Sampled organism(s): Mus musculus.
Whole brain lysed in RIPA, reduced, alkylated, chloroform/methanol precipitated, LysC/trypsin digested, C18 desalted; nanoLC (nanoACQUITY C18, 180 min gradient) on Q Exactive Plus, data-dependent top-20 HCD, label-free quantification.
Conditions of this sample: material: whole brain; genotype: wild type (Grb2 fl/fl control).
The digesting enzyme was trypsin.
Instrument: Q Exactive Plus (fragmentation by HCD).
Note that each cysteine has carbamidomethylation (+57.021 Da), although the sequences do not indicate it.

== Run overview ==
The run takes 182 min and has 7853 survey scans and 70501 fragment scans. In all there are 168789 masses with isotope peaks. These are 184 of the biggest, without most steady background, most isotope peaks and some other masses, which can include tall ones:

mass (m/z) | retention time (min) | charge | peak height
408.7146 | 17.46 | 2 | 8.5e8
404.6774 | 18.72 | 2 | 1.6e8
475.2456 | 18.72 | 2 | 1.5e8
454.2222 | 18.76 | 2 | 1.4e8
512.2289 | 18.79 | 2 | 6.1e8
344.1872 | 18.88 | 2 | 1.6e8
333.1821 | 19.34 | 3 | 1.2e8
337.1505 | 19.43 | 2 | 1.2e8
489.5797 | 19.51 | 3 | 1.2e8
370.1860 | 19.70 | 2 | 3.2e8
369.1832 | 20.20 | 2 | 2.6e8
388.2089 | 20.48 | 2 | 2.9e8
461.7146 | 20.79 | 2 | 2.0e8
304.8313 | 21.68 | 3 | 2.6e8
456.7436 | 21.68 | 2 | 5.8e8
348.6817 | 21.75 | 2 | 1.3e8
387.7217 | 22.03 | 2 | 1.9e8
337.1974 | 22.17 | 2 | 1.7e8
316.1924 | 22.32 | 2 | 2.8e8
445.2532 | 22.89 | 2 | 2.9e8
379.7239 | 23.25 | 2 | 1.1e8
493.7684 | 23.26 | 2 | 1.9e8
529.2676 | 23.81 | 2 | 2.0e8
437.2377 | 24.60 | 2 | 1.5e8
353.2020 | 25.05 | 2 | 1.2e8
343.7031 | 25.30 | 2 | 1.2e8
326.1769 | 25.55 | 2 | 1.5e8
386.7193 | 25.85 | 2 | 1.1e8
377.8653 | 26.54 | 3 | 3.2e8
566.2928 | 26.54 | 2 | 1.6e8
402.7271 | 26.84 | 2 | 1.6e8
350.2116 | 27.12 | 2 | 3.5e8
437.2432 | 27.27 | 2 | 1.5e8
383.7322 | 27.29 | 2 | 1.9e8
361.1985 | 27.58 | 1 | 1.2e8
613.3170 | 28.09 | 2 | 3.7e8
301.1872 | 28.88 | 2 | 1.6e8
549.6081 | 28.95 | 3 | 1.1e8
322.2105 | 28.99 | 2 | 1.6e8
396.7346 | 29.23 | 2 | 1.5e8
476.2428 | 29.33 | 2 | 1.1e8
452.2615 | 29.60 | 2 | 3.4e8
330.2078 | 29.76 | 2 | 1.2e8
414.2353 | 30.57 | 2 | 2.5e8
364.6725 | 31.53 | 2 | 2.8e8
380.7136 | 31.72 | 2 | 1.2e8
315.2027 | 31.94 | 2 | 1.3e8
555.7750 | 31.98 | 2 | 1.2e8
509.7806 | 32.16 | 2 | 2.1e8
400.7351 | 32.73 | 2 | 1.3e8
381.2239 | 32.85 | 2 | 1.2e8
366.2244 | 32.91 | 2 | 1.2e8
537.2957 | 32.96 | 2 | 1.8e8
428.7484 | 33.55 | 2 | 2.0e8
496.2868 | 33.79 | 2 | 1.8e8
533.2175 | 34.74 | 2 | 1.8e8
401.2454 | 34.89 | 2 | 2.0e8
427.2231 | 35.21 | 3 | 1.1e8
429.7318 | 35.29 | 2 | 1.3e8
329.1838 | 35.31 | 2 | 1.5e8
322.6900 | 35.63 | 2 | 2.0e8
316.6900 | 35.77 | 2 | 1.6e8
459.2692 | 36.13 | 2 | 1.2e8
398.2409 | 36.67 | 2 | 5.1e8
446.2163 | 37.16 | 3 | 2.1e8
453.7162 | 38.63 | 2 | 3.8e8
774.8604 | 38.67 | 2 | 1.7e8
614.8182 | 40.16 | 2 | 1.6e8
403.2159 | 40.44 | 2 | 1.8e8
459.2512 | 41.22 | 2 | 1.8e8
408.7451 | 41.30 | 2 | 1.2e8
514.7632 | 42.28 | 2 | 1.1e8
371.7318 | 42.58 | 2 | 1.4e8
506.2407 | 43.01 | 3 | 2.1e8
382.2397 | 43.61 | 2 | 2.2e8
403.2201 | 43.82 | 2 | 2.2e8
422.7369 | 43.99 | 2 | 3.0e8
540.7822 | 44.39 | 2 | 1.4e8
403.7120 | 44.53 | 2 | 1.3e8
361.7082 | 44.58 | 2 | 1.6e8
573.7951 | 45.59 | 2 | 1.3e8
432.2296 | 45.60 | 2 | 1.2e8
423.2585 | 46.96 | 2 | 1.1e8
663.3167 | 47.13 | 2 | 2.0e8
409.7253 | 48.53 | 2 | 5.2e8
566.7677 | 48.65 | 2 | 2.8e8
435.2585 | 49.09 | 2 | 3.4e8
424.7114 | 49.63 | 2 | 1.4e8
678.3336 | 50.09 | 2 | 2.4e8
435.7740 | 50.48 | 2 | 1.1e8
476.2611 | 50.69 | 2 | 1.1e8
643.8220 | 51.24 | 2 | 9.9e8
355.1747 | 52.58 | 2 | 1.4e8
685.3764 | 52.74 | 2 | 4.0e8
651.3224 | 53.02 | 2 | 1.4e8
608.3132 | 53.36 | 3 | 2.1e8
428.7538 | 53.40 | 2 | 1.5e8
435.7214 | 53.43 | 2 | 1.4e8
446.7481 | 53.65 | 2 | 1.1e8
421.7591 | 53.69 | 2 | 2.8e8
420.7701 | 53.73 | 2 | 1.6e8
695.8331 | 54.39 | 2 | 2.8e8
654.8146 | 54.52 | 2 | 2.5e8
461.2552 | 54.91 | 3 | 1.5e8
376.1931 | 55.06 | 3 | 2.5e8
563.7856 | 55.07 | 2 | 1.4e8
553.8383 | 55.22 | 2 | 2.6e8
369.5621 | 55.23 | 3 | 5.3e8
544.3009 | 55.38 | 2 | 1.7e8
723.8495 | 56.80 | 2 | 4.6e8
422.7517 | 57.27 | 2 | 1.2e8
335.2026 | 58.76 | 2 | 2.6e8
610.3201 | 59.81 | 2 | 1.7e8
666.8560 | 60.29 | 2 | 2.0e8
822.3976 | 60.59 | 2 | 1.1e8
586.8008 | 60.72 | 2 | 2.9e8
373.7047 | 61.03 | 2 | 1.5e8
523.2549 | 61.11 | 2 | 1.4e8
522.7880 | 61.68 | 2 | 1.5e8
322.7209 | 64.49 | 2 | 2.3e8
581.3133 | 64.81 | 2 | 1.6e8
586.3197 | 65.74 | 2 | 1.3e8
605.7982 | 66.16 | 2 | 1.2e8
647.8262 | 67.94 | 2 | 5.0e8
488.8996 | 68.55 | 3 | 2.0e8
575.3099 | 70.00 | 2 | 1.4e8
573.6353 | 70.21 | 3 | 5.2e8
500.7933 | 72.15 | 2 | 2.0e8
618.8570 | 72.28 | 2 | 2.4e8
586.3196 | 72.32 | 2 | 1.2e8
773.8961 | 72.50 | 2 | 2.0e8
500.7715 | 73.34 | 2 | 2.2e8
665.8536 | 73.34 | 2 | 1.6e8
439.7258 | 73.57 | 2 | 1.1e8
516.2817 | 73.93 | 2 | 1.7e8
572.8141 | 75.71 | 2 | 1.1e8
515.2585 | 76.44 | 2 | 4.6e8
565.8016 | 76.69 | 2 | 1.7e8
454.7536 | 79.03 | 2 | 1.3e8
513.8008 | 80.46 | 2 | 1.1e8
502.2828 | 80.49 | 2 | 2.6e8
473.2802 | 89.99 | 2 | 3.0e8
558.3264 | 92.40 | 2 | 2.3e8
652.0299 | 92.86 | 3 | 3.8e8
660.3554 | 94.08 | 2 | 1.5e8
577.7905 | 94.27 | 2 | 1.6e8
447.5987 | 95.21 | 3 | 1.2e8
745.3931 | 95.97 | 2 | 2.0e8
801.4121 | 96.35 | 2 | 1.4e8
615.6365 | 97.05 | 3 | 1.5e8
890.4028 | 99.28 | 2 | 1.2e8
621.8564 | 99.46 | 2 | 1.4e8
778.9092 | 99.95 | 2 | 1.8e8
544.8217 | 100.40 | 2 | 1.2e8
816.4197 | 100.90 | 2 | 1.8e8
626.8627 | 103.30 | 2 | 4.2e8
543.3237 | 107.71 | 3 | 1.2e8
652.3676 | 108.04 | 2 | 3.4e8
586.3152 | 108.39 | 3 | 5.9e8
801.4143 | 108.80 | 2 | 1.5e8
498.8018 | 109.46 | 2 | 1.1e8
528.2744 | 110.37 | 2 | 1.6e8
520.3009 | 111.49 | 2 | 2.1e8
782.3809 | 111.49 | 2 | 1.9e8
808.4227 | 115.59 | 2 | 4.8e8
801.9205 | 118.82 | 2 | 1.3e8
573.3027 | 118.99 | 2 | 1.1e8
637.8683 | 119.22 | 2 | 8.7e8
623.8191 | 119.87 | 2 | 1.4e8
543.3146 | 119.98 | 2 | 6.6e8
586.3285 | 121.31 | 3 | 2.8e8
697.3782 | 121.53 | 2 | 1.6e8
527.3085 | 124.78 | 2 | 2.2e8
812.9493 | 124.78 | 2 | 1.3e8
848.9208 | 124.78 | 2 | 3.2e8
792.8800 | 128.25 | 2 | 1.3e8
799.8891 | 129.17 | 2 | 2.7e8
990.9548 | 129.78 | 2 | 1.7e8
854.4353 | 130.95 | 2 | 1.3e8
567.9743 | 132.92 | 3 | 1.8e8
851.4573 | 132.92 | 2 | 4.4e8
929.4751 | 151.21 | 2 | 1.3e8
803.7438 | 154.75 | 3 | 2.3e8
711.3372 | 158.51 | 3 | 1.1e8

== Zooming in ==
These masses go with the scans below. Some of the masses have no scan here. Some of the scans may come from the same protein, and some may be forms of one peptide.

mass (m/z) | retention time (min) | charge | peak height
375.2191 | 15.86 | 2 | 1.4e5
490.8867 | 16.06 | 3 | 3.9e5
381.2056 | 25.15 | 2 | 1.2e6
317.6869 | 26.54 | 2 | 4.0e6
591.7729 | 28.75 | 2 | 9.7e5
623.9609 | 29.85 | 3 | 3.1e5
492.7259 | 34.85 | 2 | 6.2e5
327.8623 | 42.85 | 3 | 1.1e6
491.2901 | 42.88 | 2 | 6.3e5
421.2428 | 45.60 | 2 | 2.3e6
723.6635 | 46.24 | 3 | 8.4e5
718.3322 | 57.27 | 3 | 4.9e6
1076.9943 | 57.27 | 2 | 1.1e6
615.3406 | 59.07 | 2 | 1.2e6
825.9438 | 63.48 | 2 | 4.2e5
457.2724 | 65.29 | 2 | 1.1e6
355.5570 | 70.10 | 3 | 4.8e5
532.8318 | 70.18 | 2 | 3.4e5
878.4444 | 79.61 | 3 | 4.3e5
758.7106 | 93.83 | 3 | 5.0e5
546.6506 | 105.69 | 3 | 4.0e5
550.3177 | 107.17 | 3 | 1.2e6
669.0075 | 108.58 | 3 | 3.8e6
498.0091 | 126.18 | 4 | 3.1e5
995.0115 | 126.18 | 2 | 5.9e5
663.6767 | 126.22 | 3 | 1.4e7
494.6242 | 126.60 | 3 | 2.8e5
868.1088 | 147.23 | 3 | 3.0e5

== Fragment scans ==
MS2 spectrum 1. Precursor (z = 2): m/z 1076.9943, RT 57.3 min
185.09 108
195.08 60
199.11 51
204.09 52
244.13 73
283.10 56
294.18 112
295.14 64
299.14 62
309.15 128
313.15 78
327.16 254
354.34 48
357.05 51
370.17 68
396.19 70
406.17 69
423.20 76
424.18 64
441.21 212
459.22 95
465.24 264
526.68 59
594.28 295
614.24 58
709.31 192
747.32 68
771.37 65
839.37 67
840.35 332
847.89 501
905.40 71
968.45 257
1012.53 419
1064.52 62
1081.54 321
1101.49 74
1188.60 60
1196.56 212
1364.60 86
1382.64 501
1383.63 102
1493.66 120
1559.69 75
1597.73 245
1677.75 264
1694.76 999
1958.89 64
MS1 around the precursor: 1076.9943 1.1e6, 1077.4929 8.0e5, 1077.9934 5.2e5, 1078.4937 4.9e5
Likeliest peptide: AATTNPSQGEDLKMDEGNFK
Confidence: 99%
Source protein: Neural cell adhesion molecule 1 (Ncam1, P13595)
Peak annotations: 294.18 y2 +FK; 465.24 y4 +GN; 594.28 y5 +E; 709.31 y6 +D; 840.35 y7 +M; 968.45 y8 +K; 1081.54 y9 +L; 1196.56 y10 +D; 1597.73 y14; 1694.76 y15 +P; 847.89 y15^2+; 244.13 b3 +AAT; 459.22 b5 +TN; 771.37 b8 +PSQ; 1559.69 b15; 1364.60 y12-H2O; 1493.66 y13-NH3; 747.32 y13-NH3^2+; 1677.75 y15-NH3; 839.37 y15-NH3^2+; 327.16 b4-H2O; 441.21 b5-H2O; 185.09 internal PS; 295.14 internal TNP-H2O; 299.14 internal NPS; 313.15 internal TNP; 370.17 internal PSQG; 614.24 internal PSQGED

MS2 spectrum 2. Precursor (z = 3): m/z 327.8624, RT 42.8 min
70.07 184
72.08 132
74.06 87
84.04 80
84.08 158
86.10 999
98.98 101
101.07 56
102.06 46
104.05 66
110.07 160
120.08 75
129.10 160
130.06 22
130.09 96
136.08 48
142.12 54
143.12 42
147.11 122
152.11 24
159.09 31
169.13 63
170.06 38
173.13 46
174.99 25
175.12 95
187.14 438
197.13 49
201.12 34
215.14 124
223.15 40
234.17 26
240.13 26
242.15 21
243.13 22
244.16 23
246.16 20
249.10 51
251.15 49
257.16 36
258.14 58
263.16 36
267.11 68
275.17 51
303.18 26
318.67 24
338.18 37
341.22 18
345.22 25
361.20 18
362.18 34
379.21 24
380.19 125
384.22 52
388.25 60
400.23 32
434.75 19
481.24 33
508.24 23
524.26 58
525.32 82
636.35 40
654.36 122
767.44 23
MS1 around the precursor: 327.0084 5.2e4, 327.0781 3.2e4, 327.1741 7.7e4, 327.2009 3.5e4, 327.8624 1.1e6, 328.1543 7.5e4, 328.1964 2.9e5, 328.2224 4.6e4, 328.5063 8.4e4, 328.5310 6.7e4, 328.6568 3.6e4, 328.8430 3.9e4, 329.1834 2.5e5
Likeliest peptide: LTLEHIQK
Confidence: 99%
Source protein: Serine/threonine-protein kinase BRSK2 (Brsk2, Q69Z98)
Peak annotations: 147.11 y1 +K; 74.06 y1^2+; 275.17 y2 +Q; 388.25 y3 +I; 525.32 y4 +H; 263.16 y4^2+; 654.36 y5 +E; 767.44 y6 +L; 384.22 y6^2+; 434.75 y7^2+ +T; 215.14 b2 +LT; 129.10 y1-H2O; 130.09 y1-NH3; 257.16 y2-H2O; 258.14 y2-NH3; 636.35 y5-H2O; 318.67 y5-H2O^2+; 197.13 b2-H2O; 187.14 a2; 223.15 internal HI-CO; 242.15 internal IQ; 243.13 internal LE; 249.10 internal EH-H2O; 251.15 internal HI; 267.11 internal EH; 362.18 internal LEH-H2O; 379.21 internal HIQ; 380.19 internal LEH; 481.24 internal TLEH; 84.04 E-H2O immonium; 84.08 K-NH3 immonium; 86.10 L/I immonium; 101.07 Q immonium; 102.06 E immonium; 110.07 H immonium

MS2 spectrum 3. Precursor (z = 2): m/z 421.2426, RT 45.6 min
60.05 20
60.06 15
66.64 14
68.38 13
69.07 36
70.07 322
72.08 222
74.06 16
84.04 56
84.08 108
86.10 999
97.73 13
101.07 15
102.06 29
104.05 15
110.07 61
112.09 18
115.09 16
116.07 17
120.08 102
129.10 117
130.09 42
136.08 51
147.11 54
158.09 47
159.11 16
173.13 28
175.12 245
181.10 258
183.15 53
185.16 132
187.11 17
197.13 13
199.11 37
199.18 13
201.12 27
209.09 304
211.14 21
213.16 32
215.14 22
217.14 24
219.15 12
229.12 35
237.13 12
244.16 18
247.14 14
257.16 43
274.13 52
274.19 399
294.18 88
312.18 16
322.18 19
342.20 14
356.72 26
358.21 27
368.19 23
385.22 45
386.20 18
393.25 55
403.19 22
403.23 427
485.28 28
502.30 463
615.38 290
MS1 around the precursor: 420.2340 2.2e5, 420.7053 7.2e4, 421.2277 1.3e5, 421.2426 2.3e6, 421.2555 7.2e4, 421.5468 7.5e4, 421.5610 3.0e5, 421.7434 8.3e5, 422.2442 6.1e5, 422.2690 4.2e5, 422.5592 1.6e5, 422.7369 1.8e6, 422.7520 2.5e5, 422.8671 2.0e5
Likeliest peptide: EPIVEVR
Confidence: 99%
Source protein: Neural cell adhesion molecule 1 (Ncam1, P13595)
Peak annotations: 175.12 y1 +R; 274.19 y2 +V; 403.23 y3 +E; 502.30 y4 +V; 615.38 y5 +I; 356.72 y6^2+ +P; 158.09 y1-NH3; 257.16 y2-NH3; 385.22 y3-H2O; 386.20 y3-NH3; 209.09 b2-H2O; 322.18 b3-H2O; 102.06 a1; 199.11 a2; 183.15 internal PI-CO; 185.16 internal IV-CO; 201.12 internal VE-CO; 211.14 internal PI; 213.16 internal IV; 229.12 internal VE; 342.20 internal IVE; 70.07 P immonium; 72.08 V immonium; 84.04 E-H2O immonium; 86.10 L/I immonium; 112.09 R-NH3 immonium

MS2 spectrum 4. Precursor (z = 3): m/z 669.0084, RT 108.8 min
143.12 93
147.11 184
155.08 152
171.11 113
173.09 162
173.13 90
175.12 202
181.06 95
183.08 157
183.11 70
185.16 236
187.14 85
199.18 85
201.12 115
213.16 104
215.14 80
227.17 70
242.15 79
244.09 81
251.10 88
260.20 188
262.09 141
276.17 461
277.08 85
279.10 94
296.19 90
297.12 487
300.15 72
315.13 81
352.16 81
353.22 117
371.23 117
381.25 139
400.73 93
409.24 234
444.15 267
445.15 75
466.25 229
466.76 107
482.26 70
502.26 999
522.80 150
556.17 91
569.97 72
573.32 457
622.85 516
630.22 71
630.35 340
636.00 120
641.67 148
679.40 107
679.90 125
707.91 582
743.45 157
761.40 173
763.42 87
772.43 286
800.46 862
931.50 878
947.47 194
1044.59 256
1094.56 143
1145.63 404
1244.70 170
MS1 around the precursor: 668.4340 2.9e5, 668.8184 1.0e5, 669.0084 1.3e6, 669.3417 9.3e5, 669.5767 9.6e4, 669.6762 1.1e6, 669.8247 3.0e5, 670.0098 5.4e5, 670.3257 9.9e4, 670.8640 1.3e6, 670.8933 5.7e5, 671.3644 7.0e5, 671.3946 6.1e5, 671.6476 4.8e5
Likeliest peptide: EANM(+15.99)EGIVTIMGLKPETR
Confidence: 99%
Source protein: Neural cell adhesion molecule 1 (Ncam1, P13595)
Peak annotations: 175.12 y1 +R; 276.17 y2 +T; 502.26 y4 +PE; 630.35 y5 +K; 743.45 y6 +L; 800.46 y7 +G; 400.73 y7^2+; 931.50 y8 +M; 1044.59 y9 +I; 522.80 y9^2+; 1145.63 y10 +T; 573.32 y10^2+; 1244.70 y11 +V; 622.85 y11^2+; 679.40 y12^2+ +I; 707.91 y13^2+ +G; 772.43 y14^2+ +E; 315.13 b3 +EAN; 763.42 y14-H2O^2+; 183.08 b2-H2O; 297.12 b3-H2O; 444.15 b4-H2O; 630.22 b6-H2O; 173.09 a2; 143.12 internal GI-CO; 171.11 internal GI; 173.13 internal VT-CO; 183.11 internal VT-H2O; 185.16 internal IV-CO; 187.14 internal TI-CO; 201.12 internal VT; 213.16 internal IV; 215.14 internal TI; 262.09 internal NM(+15.99); 277.08 internal M(+15.99)E; 300.15 internal EGI; 371.23 internal GIVT

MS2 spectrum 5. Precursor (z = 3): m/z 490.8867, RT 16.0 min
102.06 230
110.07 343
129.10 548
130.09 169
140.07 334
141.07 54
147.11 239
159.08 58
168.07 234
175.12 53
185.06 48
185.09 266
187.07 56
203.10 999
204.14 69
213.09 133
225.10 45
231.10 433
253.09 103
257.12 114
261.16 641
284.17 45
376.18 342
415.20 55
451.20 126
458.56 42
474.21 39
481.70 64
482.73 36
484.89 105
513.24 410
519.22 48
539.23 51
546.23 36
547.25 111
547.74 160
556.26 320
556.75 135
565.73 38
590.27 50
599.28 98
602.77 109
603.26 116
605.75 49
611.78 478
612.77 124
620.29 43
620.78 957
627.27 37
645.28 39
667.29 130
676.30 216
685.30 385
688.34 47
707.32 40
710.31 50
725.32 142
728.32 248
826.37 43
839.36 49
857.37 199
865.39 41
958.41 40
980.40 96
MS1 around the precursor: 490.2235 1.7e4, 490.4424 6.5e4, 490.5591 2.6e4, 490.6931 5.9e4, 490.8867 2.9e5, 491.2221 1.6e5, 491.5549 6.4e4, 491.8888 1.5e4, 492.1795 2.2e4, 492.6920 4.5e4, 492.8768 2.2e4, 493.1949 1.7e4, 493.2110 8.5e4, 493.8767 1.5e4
Likeliest peptide: TEEERTPN(+0.98)HDGGK
Confidence: 98%
Source protein: Neural cell adhesion molecule 1 (Ncam1, P13595)
Peak annotations: 147.11 y1 +K; 204.14 y2 +G; 261.16 y3 +G; 376.18 y4 +D; 513.24 y5 +H; 257.12 y5^2+; 725.32 y7 +PN(+0.98); 826.37 y8 +T; 556.26 y10^2+ +ER; 620.78 y11^2+ +E; 685.30 y12^2+ +E; 231.10 b2 +TE; 645.28 b5 +EER; 958.41 b8 +TPN(+0.98); 605.75 b10^2+ +HD; 129.10 y1-H2O; 130.09 y1-NH3; 707.32 y7-H2O; 482.73 y9-H2O^2+; 547.25 y10-H2O^2+; 611.78 y11-H2O^2+; 676.30 y12-H2O^2+; 213.09 b2-H2O; 728.32 b6-H2O; 539.23 b9-H2O^2+; 203.10 a2; 484.89 p-H2O^3+; 225.10 internal N(+0.98)H-CO; 253.09 internal N(+0.98)H; 415.20 internal EER; 102.06 E immonium; 110.07 H immonium

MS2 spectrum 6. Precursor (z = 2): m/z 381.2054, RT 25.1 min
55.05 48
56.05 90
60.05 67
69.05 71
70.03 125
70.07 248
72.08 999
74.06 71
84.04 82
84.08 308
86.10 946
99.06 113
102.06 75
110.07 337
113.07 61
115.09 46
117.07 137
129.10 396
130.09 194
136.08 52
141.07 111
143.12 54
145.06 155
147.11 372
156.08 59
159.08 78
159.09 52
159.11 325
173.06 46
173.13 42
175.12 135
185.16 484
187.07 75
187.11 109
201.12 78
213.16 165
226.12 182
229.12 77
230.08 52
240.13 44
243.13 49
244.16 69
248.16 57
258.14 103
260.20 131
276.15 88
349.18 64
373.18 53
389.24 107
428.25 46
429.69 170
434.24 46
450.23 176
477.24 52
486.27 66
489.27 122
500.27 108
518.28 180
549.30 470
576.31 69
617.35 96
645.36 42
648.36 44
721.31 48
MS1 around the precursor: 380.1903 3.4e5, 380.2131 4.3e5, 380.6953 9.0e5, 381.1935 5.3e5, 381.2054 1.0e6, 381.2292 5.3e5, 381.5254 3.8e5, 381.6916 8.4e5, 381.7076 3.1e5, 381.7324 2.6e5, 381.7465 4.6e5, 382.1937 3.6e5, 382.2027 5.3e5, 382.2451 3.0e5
Likeliest peptide: GSVELEK
Confidence: 99%
Source protein: Intersectin-1 (Itsn1, Q9Z0R4)
Peak annotations: 147.11 y1 +K; 276.15 y2 +E; 389.24 y3 +L; 518.28 y4 +E; 617.35 y5 +V; 145.06 b2 +GS; 129.10 y1-H2O; 130.09 y1-NH3; 258.14 y2-H2O; 500.27 y4-H2O; 226.12 b3-H2O; 117.07 a2; 60.05 S immonium; 72.08 V immonium; 84.04 E-H2O immonium; 84.08 K-NH3 immonium; 86.10 L/I immonium; 102.06 E immonium
Probably mixed in: LVVTSSR (2+, m/z 381.23): 175.12 y1; 213.16 b2; 349.18 y3; 450.23 y4; 549.30 y5; 648.36 y6

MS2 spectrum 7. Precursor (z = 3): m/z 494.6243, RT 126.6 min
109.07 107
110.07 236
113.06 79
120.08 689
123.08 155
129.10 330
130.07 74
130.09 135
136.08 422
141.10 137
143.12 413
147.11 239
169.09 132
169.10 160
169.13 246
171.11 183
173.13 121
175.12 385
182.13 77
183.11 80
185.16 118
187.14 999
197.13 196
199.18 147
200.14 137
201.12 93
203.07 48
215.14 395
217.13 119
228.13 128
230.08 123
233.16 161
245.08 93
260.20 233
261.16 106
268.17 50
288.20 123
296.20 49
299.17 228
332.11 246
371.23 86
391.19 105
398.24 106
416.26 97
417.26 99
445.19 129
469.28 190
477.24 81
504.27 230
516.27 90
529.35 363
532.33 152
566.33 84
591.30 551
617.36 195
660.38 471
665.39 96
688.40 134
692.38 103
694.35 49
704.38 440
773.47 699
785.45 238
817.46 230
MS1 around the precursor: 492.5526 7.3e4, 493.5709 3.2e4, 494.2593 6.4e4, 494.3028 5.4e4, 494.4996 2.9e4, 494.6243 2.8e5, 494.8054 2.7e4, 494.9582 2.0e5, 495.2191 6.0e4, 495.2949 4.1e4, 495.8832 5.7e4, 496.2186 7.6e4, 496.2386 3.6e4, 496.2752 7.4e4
Likeliest peptide: GLQVAPVLLSDELK
Confidence: 99%
Source protein: Diphosphomevalonate decarboxylase (Mvd, Q99JF5)
Peak annotations: 147.11 y1 +K; 260.20 y2 +L; 504.27 y4 +DE; 591.30 y5 +S; 704.38 y6 +L; 817.46 y7 +L; 171.11 b2 +GL; 299.17 b3 +Q; 398.24 b4 +V; 469.28 b5 +A; 566.33 b6 +P; 665.39 b7 +V; 129.10 y1-H2O; 130.09 y1-NH3; 371.23 y3-H2O; 143.12 a2; 268.17 internal VAP; 332.11 internal SDE; 445.19 internal LSDE

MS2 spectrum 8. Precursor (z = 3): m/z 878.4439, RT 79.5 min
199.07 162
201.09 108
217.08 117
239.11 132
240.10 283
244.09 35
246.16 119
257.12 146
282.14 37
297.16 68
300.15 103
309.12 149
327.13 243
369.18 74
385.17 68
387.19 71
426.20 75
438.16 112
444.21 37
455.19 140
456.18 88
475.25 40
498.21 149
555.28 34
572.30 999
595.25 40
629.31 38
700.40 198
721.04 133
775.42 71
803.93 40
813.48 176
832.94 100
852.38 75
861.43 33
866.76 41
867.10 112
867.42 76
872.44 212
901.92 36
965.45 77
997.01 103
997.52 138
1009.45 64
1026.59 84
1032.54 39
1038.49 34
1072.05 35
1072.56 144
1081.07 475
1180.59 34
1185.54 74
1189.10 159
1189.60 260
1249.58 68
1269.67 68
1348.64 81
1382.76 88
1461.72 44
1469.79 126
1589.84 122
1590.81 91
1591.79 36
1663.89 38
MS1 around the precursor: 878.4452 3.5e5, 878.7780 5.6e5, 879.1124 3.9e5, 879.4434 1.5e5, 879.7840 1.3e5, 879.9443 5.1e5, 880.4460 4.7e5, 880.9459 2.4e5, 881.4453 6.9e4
Likeliest peptide: QQSEPASELGHSLNENVLKPAQEK
Confidence: 99%
Source protein: a variant or close relative of ADP-ribosylation factor GTPase-activating protein 1 (Arfgap1, Q9EPJ9)
Peak annotations: 475.25 y4; 572.30 y5 +P; 700.40 y6 +K; 813.48 y7 +L; 1026.59 y9 +NV; 1269.67 y11 +NE; 1382.76 y12 +L; 1469.79 y13 +S; 803.93 y14^2+ +H; 997.01 y18^2+; 1032.54 y19^2+ +A; 1081.07 y20^2+ +P; 1189.10 y22^2+ +SE; 257.12 b2 +QQ; 387.19 y3-NH3; 555.28 y5-NH3; 1589.84 y14-NH3; 1072.05 y20-H2O^2+; 1072.56 y20-NH3^2+; 1180.59 y22-NH3^2+; 239.11 b2-H2O; 240.10 b2-NH3; 327.13 b3-NH3; 455.19 b4-H2O; 456.18 b4-NH3; 1009.45 b10-H2O; 852.38 b16-H2O^2+; 901.92 b17-H2O^2+; 872.44 p-H2O^3+; 199.07 internal SE-H2O; 217.08 internal SE; 244.09 internal NE; 282.14 internal ELG-H2O; 297.16 internal PAQ; 300.15 internal ELG; 385.17 internal SEPA; 426.20 internal PAQE; 444.21 internal SLNE; 997.52 y18^2+ iso1; 1189.60 y22^2+ iso1

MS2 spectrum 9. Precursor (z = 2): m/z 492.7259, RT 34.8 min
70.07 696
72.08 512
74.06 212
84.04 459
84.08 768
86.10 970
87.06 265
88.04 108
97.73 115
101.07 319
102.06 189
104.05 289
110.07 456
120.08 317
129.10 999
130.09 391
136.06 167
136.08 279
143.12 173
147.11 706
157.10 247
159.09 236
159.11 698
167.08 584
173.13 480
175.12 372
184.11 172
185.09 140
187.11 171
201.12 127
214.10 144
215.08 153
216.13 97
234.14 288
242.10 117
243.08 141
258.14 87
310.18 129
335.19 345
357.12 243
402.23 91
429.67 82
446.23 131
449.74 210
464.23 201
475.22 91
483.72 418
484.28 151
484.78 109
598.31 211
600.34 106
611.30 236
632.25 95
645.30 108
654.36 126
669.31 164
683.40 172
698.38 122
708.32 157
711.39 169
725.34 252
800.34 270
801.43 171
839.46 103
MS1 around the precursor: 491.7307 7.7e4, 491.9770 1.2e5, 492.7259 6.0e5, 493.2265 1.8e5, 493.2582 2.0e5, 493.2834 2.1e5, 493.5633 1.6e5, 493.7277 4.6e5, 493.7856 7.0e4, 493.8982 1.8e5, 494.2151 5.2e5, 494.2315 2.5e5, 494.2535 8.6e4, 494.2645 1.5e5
Likeliest peptide: QMNFETSK
Confidence: 99%
Source protein: Non-selective voltage-gated ion channel VDAC1 (Vdac1, Q60932)
Peak annotations: 147.11 y1 +K; 234.14 y2 +S; 335.19 y3 +T; 464.23 y4 +E; 611.30 y5 +F; 725.34 y6 +N; 129.10 y1-H2O; 130.09 y1-NH3; 216.13 y2-H2O; 446.23 y4-H2O; 708.32 y6-NH3; 242.10 b2-H2O; 243.08 b2-NH3; 357.12 b3-NH3; 632.25 b5-H2O; 101.07 a1; 483.72 p-H2O^2+; 74.06 T immonium; 84.04 E-H2O immonium; 84.08 K-NH3 immonium; 87.06 N immonium; 102.06 E immonium; 104.05 M immonium; 120.08 F immonium

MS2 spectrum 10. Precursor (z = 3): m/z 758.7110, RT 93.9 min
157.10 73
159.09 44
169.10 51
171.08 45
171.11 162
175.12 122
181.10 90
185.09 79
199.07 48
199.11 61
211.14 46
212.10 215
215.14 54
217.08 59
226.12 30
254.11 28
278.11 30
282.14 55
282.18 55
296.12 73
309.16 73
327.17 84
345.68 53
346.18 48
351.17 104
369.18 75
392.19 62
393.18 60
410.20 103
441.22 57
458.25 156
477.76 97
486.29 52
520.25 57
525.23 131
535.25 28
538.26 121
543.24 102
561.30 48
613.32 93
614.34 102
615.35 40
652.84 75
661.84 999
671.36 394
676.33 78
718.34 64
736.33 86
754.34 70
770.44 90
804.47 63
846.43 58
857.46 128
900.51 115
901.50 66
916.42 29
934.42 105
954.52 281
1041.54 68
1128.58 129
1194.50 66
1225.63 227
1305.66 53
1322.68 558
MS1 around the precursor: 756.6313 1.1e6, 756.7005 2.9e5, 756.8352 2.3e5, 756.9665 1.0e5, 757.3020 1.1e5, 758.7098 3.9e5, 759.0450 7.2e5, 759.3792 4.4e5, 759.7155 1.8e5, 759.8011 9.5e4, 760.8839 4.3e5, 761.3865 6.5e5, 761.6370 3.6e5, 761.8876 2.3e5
Likeliest peptide: ESPAGTPNPTPPSSPSVGGVPWR
Confidence: 99%
Source protein: Serine/threonine-protein kinase BRSK2 (Brsk2, Q69Z98)
Peak annotations: 175.12 y1 +R; 458.25 y3 +PW; 614.34 y5 +GV; 671.36 y6 +G; 857.46 y8 +SV; 954.52 y9 +P; 477.76 y9^2+; 1041.54 y10 +S; 1128.58 y11 +S; 1225.63 y12 +P; 613.32 y12^2+; 1322.68 y13 +P; 661.84 y13^2+; 217.08 b2 +ES; 543.24 b6; 754.34 b8 +PN; 441.22 y3-NH3; 1305.66 y13-NH3; 652.84 y13-H2O^2+; 199.07 b2-H2O; 296.12 b3-H2O; 525.23 b6-H2O; 736.33 b8-H2O; 934.42 b10-H2O; 157.10 internal VG; 169.10 internal PA; 171.11 internal TP-CO; 181.10 internal TP-H2O; 185.09 internal SP; 199.11 internal TP; 212.10 internal PN; 226.12 internal PAG; 282.14 internal PPS; 309.16 internal PNP; 327.17 internal PAGT; 369.18 internal PPSS; 410.20 internal TPNP; 538.26 internal PAGTPN; 159.09 W immonium

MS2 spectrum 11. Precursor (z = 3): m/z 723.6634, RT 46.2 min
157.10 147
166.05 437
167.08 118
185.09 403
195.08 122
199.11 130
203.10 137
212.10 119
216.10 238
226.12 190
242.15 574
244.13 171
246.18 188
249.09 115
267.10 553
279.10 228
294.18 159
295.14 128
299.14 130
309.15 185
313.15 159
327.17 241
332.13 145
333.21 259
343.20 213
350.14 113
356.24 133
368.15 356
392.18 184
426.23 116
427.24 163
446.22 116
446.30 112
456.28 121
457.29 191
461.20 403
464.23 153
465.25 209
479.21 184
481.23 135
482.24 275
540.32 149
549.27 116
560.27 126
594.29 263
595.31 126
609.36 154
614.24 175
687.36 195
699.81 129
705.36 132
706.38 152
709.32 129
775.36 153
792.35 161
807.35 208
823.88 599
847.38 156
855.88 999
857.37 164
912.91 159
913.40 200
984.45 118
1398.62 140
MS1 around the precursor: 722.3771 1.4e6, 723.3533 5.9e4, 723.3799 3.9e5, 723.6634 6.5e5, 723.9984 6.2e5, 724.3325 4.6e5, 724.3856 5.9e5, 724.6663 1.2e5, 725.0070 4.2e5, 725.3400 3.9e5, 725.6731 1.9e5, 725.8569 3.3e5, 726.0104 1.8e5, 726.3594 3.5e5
Compared with scan 1, this peptide measures about 15.99 Da heavier. Recurring here: scan 1's b3, y2, y4, y5 and y6. Moved by the same mass, divided by the ion's charge: scan 1's y8 to 984.45, y15^2+ to 855.88.
Likeliest peptide: AATTNPSQGEDLKM(+15.99)DEGNFK
Confidence: 99%
Source protein: Neural cell adhesion molecule 1 (Ncam1, P13595)
Peak annotations: 294.18 y2 +FK; 465.25 y4 +GN; 594.29 y5 +E; 709.32 y6 +D; 984.45 y8 +KM(+15.99); 549.27 y9^2+ +L; 1398.62 y12 +GED; 699.81 y12^2+; 807.35 y14^2+ +SQ; 855.88 y15^2+ +P; 912.91 y16^2+ +N; 244.13 b3 +AAT; 792.35 y7-CH4SO; 775.36 y14-CH4SO^2+; 823.88 y15-CH4SO^2+; 847.38 y15-NH3^2+; 226.12 b3-H2O; 327.17 b4-H2O; 295.14 internal TNP-H2O; 299.14 internal NPS; 313.15 internal TNP; 614.24 internal PSQGED; 913.40 y16^2+ iso1

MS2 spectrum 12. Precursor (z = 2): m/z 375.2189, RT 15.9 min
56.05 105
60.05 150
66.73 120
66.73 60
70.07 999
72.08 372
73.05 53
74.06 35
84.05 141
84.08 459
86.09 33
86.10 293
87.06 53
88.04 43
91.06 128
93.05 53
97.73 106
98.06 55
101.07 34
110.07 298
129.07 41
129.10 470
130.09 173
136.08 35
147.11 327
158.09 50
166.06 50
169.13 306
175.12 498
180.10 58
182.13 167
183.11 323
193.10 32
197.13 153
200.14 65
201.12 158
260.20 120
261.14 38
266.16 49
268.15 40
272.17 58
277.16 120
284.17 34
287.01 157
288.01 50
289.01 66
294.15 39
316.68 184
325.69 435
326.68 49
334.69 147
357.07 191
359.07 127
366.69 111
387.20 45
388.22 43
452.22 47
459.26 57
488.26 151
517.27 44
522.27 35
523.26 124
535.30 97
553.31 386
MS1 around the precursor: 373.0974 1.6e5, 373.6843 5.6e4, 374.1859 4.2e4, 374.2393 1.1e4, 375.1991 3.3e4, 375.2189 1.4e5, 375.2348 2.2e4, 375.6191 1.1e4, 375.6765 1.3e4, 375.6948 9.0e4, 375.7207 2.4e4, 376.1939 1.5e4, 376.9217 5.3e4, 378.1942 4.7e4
Likeliest peptide: VPPATHK
Confidence: 85%
Close rivals: another sequence or form 15%
Source protein: Hsc70-interacting protein (St13, Q99L47)
Peak annotations: 147.11 y1 +K; 284.17 y2 +H; 553.31 y5 +PAT; 277.16 y5^2+; 325.69 y6^2+ +P; 197.13 b2 +VP; 129.10 y1-H2O; 130.09 y1-NH3; 266.16 y2-H2O; 535.30 y5-H2O; 268.15 y5-H2O^2+; 316.68 y6-H2O^2+; 169.13 a2; 70.07 P immonium; 72.08 V immonium; 74.06 T immonium; 84.08 K-NH3 immonium; 110.07 H immonium

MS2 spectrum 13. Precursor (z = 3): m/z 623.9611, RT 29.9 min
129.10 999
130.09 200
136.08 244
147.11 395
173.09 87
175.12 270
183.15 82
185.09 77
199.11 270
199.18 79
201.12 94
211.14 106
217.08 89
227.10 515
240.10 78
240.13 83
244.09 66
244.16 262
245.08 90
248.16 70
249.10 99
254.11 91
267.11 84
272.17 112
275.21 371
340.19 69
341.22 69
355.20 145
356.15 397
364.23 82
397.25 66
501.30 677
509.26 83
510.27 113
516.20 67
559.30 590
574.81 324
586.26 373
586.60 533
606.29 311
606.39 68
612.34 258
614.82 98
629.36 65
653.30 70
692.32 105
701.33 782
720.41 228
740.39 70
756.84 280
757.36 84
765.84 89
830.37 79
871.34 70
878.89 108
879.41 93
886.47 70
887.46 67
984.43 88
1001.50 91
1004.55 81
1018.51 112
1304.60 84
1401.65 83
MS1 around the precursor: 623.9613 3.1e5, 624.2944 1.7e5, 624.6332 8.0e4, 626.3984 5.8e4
Likeliest peptide: LPEEPSSEDEQQPEKK
Confidence: 99%
Source protein: Intersectin-1 (Itsn1, Q9Z0R4)
Peak annotations: 147.11 y1 +K; 275.21 y2 +K; 501.30 y4 +PE; 629.36 y5 +Q; 886.47 y7 +EQ; 1001.50 y8 +D; 1304.60 y11 +SSE; 1401.65 y12 +P; 701.33 y12^2+; 765.84 y13^2+ +E; 830.37 y14^2+ +E; 878.89 y15^2+ +P; 211.14 b2 +LP; 340.19 b3 +E; 653.30 b6 +EPS; 984.43 b9 +SED; 129.10 y1-H2O; 130.09 y1-NH3; 612.34 y5-NH3; 740.39 y6-NH3; 692.32 y12-H2O^2+; 756.84 y13-H2O^2+; 183.15 a2; 355.20 internal PEK; 356.15 internal PEE; 516.20 internal PSSED

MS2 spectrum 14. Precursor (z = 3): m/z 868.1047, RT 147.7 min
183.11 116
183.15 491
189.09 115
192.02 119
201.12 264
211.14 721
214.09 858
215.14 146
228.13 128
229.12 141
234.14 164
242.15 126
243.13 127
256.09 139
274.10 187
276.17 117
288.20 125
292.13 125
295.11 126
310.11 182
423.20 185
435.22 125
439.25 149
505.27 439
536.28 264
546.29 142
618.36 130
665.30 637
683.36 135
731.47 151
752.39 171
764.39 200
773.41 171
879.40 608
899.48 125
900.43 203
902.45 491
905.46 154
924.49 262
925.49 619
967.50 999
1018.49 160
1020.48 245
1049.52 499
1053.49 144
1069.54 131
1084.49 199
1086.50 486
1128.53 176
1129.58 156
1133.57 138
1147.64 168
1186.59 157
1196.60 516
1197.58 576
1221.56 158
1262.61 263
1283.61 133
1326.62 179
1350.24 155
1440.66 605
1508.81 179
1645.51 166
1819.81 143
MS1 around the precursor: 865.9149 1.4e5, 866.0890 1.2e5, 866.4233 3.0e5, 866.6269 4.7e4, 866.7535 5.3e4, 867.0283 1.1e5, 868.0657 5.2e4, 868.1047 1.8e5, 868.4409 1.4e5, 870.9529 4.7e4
Likeliest peptide: DGHLLFGQVPLVEIDGM(+15.99)M(+15.99)LTQTR
Confidence: 99%
Source protein: Glutathione S-transferase A4 (Gsta4, P24472)
Peak annotations: 276.17 y2 +TR; 505.27 y4 +TQ; 618.36 y5 +L; 1084.49 y9; 1197.58 y10 +I; 1326.62 y11 +E; 310.11 b3 +DGH; 423.20 b4 +L; 536.28 b5 +L; 683.36 b6 +F; 967.50 b9 +GQV; 1049.52 b19^2+; 905.46 y8-CH4SO; 1020.48 y9-CH4SO; 1133.57 y10-CH4SO; 1262.61 y11-CH4SO; 439.25 internal PLVE

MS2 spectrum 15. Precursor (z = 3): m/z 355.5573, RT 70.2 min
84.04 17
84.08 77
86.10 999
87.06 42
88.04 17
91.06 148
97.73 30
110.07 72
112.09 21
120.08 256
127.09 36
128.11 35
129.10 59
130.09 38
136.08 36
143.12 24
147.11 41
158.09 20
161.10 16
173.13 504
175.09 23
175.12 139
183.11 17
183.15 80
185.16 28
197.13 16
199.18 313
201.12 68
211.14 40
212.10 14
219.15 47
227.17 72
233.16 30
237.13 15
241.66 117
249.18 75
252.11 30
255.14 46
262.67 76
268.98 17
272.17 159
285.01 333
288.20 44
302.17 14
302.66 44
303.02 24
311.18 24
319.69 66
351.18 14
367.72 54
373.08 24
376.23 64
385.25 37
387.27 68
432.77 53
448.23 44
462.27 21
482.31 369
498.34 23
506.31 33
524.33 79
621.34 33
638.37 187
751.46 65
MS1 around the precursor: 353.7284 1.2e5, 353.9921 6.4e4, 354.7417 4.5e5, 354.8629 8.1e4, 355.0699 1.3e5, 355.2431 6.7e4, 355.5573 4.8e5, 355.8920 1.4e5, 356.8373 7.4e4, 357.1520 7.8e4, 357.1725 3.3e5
Likeliest peptide: SIILNHVIR
Confidence: 99%
Source protein: Engulfment and cell motility protein 2 (Elmo2, Q8BHL5)
Peak annotations: 175.12 y1 +R; 288.20 y2 +I; 387.27 y3 +V; 524.33 y4 +H; 262.67 y4^2+; 638.37 y5 +N; 319.69 y5^2+; 751.46 y6 +L; 376.23 y6^2+; 432.77 y7^2+ +I; 201.12 b2 +SI; 158.09 y1-NH3; 621.34 y5-NH3; 311.18 y5-NH3^2+; 367.72 y6-NH3^2+; 183.11 b2-H2O; 173.13 a2; 199.18 internal II-CO; 227.17 internal II; 237.13 internal HV; 252.11 internal NH; 351.18 internal NHV; 86.10 L/I immonium; 87.06 N immonium; 110.07 H immonium; 112.09 R-NH3 immonium

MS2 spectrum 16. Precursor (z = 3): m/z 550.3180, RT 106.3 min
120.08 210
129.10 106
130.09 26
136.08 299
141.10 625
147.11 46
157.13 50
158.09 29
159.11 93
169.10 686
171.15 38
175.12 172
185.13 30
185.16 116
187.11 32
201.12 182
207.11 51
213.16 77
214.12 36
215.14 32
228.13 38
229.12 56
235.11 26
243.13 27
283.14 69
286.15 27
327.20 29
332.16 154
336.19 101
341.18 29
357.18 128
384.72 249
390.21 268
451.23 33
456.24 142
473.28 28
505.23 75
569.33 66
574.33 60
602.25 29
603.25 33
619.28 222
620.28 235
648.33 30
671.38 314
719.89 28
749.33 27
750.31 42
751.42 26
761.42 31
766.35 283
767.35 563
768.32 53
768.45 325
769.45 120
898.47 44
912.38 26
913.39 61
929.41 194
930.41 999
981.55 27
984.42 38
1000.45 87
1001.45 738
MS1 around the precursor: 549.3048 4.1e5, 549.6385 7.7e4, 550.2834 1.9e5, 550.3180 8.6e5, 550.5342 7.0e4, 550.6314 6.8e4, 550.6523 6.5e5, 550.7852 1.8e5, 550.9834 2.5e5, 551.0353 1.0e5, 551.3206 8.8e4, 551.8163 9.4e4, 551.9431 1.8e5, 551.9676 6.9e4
Likeliest peptide: DIQVIVNVPPTVQAR
Confidence: 99%
Source protein: Neural cell adhesion molecule 1 (Ncam1, P13595)
Peak annotations: 175.12 y1 +R; 473.28 y4 +VQA; 574.33 y5 +T; 671.38 y6 +P; 336.19 y6^2+; 384.72 y7^2+ +P; 981.55 y9 +NV; 229.12 b2 +DI; 357.18 b3 +Q; 456.24 b4 +V; 569.33 b5 +I; 158.09 y1-NH3; 201.12 a2

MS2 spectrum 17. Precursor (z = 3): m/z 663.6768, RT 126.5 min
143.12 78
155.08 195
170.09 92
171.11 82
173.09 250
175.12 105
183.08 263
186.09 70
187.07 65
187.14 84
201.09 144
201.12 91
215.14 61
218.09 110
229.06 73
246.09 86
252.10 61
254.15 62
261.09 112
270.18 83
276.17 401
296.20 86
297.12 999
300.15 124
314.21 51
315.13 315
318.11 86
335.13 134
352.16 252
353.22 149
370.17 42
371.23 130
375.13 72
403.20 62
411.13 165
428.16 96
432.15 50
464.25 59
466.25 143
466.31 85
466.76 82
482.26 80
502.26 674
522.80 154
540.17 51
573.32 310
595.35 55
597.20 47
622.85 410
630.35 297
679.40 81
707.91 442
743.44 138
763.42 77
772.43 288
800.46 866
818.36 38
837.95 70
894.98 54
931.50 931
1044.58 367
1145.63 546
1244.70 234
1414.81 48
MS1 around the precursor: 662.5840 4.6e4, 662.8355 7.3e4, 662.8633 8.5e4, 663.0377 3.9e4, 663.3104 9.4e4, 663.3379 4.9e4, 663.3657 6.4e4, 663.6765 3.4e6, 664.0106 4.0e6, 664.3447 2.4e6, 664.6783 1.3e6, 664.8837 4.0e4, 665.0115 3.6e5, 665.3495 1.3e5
Against scan 4, the neutral mass is about 15.99 Da lighter. The peaks in common include scan 4's y9^2+, y10, y10^2+, y11, y11^2+, y12^2+, y13^2+ and y14^2+.
Likeliest peptide: EANMEGIVTIMGLKPETR
Confidence: 99%
Source protein: Neural cell adhesion molecule 1 (Ncam1, P13595)
Peak annotations: 175.12 y1 +R; 276.17 y2 +T; 502.26 y4 +PE; 630.35 y5 +K; 743.44 y6 +L; 800.46 y7 +G; 931.50 y8 +M; 1044.58 y9 +I; 522.80 y9^2+; 1145.63 y10 +T; 573.32 y10^2+; 1244.70 y11 +V; 622.85 y11^2+; 679.40 y12^2+ +I; 1414.81 y13 +G; 707.91 y13^2+; 772.43 y14^2+ +E; 837.95 y15^2+ +M; 894.98 y16^2+ +N; 201.09 b2 +EA; 315.13 b3 +N; 763.42 y14-H2O^2+; 183.08 b2-H2O; 297.12 b3-H2O; 428.16 b4-H2O; 173.09 a2; 143.12 internal GI-CO; 171.11 internal GI; 186.09 internal AN; 187.07 internal EG; 187.14 internal TI-CO; 201.12 internal VT; 215.14 internal TI; 218.09 internal NM-CO; 246.09 internal NM; 261.09 internal ME; 270.18 internal GIV; 296.20 internal IVT-H2O; 300.15 internal EGI; 314.21 internal IVT; 318.11 internal MEG; 371.23 internal GIVT; 375.13 internal NME; 403.20 internal TIMG; 432.15 internal NMEG

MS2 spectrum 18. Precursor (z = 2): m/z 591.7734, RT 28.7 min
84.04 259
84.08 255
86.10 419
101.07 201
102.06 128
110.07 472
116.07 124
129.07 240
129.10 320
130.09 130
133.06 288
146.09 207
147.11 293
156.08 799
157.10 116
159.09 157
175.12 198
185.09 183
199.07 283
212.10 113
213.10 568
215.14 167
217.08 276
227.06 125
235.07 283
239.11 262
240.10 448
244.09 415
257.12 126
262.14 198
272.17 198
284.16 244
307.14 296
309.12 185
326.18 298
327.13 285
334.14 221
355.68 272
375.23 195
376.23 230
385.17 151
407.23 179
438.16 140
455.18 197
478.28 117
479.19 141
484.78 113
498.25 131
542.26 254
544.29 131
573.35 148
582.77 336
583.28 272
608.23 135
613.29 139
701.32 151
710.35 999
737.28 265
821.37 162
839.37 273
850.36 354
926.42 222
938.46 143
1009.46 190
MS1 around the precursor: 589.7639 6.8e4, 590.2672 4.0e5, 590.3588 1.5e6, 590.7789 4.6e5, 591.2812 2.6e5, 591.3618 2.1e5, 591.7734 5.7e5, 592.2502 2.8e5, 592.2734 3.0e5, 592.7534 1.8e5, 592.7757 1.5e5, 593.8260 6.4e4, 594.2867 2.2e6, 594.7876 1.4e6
Likeliest peptide: QQSEPASELGH
Confidence: 99%
Source protein: a variant or close relative of ADP-ribosylation factor GTPase-activating protein 1 (Arfgap1, Q9EPJ9)
Peak annotations: 156.08 y1 +H; 213.10 y2 +G; 326.18 y3 +L; 542.26 y5 +SE; 613.29 y6 +A; 710.35 y7 +P; 355.68 y7^2+; 926.42 y9 +SE; 257.12 b2 +QQ; 821.37 y8-H2O; 239.11 b2-H2O; 240.10 b2-NH3; 327.13 b3-NH3; 1009.46 b10-H2O; 101.07 a1; 582.77 p-H2O^2+; 199.07 internal SE-H2O; 217.08 internal SE; 385.17 internal SEPA; 498.25 internal PASEL; 84.04 E-H2O immonium; 86.10 L/I immonium; 102.06 E immonium; 110.07 H immonium

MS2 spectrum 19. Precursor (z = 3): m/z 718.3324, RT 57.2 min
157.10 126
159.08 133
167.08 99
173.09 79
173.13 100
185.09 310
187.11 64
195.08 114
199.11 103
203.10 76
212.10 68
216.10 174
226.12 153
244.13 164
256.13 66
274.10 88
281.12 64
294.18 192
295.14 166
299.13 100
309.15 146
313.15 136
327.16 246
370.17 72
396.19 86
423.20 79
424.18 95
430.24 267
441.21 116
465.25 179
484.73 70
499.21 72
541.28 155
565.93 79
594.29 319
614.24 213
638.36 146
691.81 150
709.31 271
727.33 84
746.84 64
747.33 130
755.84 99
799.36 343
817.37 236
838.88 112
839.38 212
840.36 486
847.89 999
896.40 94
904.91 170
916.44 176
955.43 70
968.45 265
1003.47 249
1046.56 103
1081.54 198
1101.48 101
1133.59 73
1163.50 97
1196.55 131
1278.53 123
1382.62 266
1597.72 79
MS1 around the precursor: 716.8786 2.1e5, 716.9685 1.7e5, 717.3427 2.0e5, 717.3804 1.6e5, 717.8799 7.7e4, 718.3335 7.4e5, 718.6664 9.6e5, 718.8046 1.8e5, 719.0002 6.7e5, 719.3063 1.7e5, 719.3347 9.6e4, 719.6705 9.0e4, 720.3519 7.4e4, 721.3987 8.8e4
The same neutral mass as scan 1, at another charge and at about the same time. The peaks in common include scan 1's y5, y6, y7, y8, y9, y10, y14 and y15^2+.
Likeliest peptide: AATTNPSQGEDLKMDEGNFK
Confidence: 99%
Source protein: Neural cell adhesion molecule 1 (Ncam1, P13595)
Peak annotations: 294.18 y2 +FK; 465.25 y4 +GN; 594.29 y5 +E; 709.31 y6 +D; 840.36 y7 +M; 968.45 y8 +K; 484.73 y8^2+; 1081.54 y9 +L; 1196.55 y10 +D; 1382.62 y12 +GE; 691.81 y12^2+; 755.84 y13^2+ +Q; 1597.72 y14 +S; 799.36 y14^2+; 847.89 y15^2+ +P; 904.91 y16^2+ +N; 955.43 y17^2+ +T; 244.13 b3 +AAT; 746.84 y13-H2O^2+; 747.33 y13-NH3^2+; 838.88 y15-H2O^2+; 839.38 y15-NH3^2+; 896.40 y16-NH3^2+; 226.12 b3-H2O; 327.16 b4-H2O; 441.21 b5-H2O; 157.10 internal PS-CO; 167.08 internal PS-H2O; 173.09 internal AT; 185.09 internal PS; 203.10 internal TT; 212.10 internal NP; 216.10 internal TN; 281.12 internal NPS-H2O; 295.14 internal TNP-H2O; 299.13 internal NPS; 313.15 internal TNP; 370.17 internal PSQG; 499.21 internal PSQGE; 614.24 internal PSQGED
Probably mixed in: SADCSVEEEPWK (2+, m/z 718.80): 159.08 b2; 274.10 b3; 430.24 y3; 817.37 y6; 916.44 y7; 1003.47 y8; 1163.50 y9; 1278.53 y10

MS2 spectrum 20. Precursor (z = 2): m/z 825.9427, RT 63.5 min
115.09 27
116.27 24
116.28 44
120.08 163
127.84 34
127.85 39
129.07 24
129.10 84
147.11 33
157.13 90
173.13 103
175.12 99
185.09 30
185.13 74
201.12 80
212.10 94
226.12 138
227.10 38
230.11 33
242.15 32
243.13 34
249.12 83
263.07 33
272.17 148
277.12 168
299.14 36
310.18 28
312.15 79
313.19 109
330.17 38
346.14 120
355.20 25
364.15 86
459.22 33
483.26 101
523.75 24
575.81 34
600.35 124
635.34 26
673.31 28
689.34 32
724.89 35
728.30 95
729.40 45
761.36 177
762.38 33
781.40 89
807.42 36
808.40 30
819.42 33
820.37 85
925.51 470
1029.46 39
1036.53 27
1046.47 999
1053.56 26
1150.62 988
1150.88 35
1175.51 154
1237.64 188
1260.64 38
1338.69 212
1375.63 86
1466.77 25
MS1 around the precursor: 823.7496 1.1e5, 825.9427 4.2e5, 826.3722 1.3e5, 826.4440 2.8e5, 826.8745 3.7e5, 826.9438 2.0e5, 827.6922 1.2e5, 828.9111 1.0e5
Likeliest peptide: ALQTSPQPVEGTGLPR
Confidence: 99%
Source protein: Inositol hexakisphosphate and diphosphoinositol-pentakisphosphate kinase 1 (Ppip5k1, A2ARP1)
Peak annotations: 175.12 y1 +R; 272.17 y2 +P; 600.35 y6; 729.40 y7 +E; 925.51 y9 +PV; 1053.56 y10 +Q; 1150.62 y11 +P; 575.81 y11^2+; 1237.64 y12 +S; 1338.69 y13 +T; 1466.77 y14 +Q; 185.13 b2 +AL; 313.19 b3 +Q; 1036.53 y10-NH3; 724.89 y14-H2O^2+; 483.26 b5-H2O; 157.13 a2; 185.09 internal SP; 212.10 internal QT-H2O; 226.12 internal PQ; 230.11 internal QT; 242.15 internal LQ
Probably mixed in: FESLEPEMNNQASR (2+, m/z 826.37): 277.12 b2; 689.34 y6; 820.37 y7; 1046.47 y9; 1175.51 y10

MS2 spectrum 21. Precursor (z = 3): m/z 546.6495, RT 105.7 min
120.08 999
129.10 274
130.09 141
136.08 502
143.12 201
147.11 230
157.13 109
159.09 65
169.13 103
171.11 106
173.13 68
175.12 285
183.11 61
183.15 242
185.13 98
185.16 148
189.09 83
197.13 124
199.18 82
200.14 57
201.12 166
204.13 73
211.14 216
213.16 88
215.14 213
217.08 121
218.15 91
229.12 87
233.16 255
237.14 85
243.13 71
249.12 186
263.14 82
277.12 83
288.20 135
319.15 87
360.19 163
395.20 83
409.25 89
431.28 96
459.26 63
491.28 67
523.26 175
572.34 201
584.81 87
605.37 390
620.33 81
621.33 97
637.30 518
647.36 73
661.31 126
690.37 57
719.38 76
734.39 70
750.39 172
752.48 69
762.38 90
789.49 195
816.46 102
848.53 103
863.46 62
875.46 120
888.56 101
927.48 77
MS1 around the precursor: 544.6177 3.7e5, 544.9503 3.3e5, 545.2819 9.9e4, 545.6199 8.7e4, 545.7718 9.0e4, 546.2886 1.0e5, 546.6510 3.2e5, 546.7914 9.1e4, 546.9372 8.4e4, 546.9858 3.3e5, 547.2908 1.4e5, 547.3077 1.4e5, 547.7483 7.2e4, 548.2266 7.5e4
Likeliest peptide: HVSAQNLVAIPVYVK
Confidence: 99%
Source protein: AP-3 complex subunit mu-2 (Ap3m2, Q8R2R9)
Peak annotations: 147.11 y1 +K; 409.25 y3 +YV; 605.37 y5 +PV; 789.49 y7 +AI; 888.56 y8 +V; 237.14 b2 +HV; 395.20 b4 +SA; 523.26 b5 +Q; 637.30 b6 +N; 319.15 b6^2+; 750.39 b7 +L; 129.10 y1-H2O; 130.09 y1-NH3; 491.28 y4-NH3; 360.19 internal PVY; 459.26 internal PVYV; 136.08 Y immonium

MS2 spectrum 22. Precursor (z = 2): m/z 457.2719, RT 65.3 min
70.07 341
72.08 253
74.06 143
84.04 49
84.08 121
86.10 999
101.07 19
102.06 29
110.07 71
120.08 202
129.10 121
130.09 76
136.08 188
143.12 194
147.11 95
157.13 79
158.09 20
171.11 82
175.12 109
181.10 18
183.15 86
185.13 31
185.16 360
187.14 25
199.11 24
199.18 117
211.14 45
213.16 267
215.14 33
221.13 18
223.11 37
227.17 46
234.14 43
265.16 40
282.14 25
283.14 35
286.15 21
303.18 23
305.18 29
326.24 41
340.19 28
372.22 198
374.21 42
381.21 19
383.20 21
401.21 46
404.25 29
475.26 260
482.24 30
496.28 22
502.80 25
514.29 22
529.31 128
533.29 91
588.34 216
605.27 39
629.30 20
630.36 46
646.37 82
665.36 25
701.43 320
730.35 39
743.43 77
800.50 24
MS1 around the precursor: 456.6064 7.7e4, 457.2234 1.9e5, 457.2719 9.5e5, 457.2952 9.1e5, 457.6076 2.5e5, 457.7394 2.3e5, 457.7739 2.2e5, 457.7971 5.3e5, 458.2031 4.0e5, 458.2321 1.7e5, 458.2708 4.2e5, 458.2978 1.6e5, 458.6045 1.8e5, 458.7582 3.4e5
Likeliest peptide: GLPLEVSAK
Confidence: 98%
Source protein: 5-oxoprolinase (Oplah, Q8K010)
Peak annotations: 147.11 y1 +K; 305.18 y3 +SA; 404.25 y4 +V; 533.29 y5 +E; 646.37 y6 +L; 743.43 y7 +P; 372.22 y7^2+; 171.11 b2 +GL; 129.10 y1-H2O; 130.09 y1-NH3; 143.12 a2; 340.19 internal PLE; 70.07 P immonium; 72.08 V immonium; 84.04 E-H2O immonium; 84.08 K-NH3 immonium; 86.10 L/I immonium; 102.06 E immonium
Probably mixed in: LVIITAGAR (2+, m/z 457.30): 175.12 y1; 213.16 b2; 303.18 y3; 326.24 b3; 374.21 y4; 475.26 y5; 588.34 y6; 701.43 y7; 800.50 y8

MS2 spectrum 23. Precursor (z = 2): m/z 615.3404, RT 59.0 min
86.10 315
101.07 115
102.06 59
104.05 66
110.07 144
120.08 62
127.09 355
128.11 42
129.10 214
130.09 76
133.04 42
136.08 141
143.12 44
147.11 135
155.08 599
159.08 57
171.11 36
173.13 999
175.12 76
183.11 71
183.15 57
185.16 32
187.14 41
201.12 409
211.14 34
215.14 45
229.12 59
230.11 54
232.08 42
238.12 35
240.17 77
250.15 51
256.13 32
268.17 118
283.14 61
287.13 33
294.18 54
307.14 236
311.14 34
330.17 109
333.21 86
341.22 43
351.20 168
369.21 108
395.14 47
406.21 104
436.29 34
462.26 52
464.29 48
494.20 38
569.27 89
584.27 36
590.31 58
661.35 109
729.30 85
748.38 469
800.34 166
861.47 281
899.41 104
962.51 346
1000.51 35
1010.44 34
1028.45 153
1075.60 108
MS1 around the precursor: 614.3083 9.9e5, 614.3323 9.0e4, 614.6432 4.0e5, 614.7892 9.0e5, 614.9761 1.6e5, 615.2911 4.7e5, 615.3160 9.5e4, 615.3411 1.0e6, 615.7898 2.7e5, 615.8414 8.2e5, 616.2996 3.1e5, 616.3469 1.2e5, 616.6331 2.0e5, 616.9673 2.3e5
Likeliest peptide: GPLTISAQESVK
Confidence: 99%
Source protein: Intersectin-1 (Itsn1, Q9Z0R4)
Peak annotations: 147.11 y1 +K; 333.21 y3 +SV; 462.26 y4 +E; 590.31 y5 +Q; 661.35 y6 +A; 748.38 y7 +S; 861.47 y8 +I; 962.51 y9 +T; 1075.60 y10 +L; 155.08 b2 +GP; 268.17 b3 +L; 369.21 b4 +T; 129.10 y1-H2O; 130.09 y1-NH3; 250.15 b3-H2O; 351.20 b4-H2O; 464.29 b5-H2O; 127.09 a2; 240.17 a3; 341.22 a4; 159.08 internal SA; 173.13 internal IS-CO; 183.11 internal IS-H2O; 183.15 internal PL-CO; 187.14 internal LT-CO; 201.12 internal IS; 211.14 internal PL; 215.14 internal LT; 287.13 internal SAQ; 86.10 L/I immonium; 101.07 Q immonium; 102.06 E immonium

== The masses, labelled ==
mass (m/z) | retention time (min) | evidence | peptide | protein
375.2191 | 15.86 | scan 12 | VPPATHK | St13
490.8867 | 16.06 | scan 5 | TEEERTPN(+0.98)HDGGK | Ncam1
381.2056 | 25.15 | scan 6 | GSVELEK | Itsn1
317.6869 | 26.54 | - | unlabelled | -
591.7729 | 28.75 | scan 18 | QQSEPASELGH | a variant or close relative of Arfgap1
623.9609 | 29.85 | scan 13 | LPEEPSSEDEQQPEKK | Itsn1
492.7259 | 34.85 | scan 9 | QMNFETSK | Vdac1
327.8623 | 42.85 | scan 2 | LTLEHIQK | Brsk2
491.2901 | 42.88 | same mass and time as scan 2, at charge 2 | LTLEHIQK | Brsk2
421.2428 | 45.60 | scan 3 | EPIVEVR | Ncam1
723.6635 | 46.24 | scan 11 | AATTNPSQGEDLKM(+15.99)DEGNFK | Ncam1
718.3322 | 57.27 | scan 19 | AATTNPSQGEDLKMDEGNFK | Ncam1
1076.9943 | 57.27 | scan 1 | AATTNPSQGEDLKMDEGNFK | Ncam1
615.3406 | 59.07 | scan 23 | GPLTISAQESVK | Itsn1
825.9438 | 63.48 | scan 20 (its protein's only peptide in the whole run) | ALQTSPQPVEGTGLPR | Ppip5k1 (rests on one peptide)
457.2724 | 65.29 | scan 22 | GLPLEVSAK | Oplah
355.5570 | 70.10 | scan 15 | SIILNHVIR | Elmo2
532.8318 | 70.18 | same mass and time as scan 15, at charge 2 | SIILNHVIR | Elmo2
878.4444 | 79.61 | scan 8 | QQSEPASELGHSLNENVLKPAQEK | a variant or close relative of Arfgap1
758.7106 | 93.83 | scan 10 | ESPAGTPNPTPPSSPSVGGVPWR | Brsk2
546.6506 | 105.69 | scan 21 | HVSAQNLVAIPVYVK | Ap3m2
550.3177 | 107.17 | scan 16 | DIQVIVNVPPTVQAR | Ncam1
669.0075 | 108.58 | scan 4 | EANM(+15.99)EGIVTIMGLKPETR | Ncam1
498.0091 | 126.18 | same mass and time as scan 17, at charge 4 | EANMEGIVTIMGLKPETR | Ncam1
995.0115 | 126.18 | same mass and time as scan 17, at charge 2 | EANMEGIVTIMGLKPETR | Ncam1
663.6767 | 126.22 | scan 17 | EANMEGIVTIMGLKPETR | Ncam1
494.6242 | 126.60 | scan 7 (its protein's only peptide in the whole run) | GLQVAPVLLSDELK | Mvd (rests on one peptide)
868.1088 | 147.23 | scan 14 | DGHLLFGQVPLVEIDGM(+15.99)M(+15.99)LTQTR | Gsta4

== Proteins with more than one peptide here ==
- Scans 1, 3, 4, 5, 11, 16, 17 and 19: 5 peptides of Neural cell adhesion molecule 1 (Ncam1, P13595). These scans cover residues 203-217, 555-572, 776-795 and 1010-1029 of its 1115 residues.
- Scans 2 and 10: 2 peptides of Serine/threonine-protein kinase BRSK2 (Brsk2, Q69Z98). These scans cover residues 260-267 and 455-477 of its 735 residues.
- Scans 6, 13 and 23: 3 peptides of Intersectin-1 (Itsn1, Q9Z0R4). These scans cover residues 329-344, 360-366 and 728-739 of its 1714 residues.
- Scans 8 and 18: 2 peptides of ADP-ribosylation factor GTPase-activating protein 1 (Arfgap1, Q9EPJ9) or of its close relatives.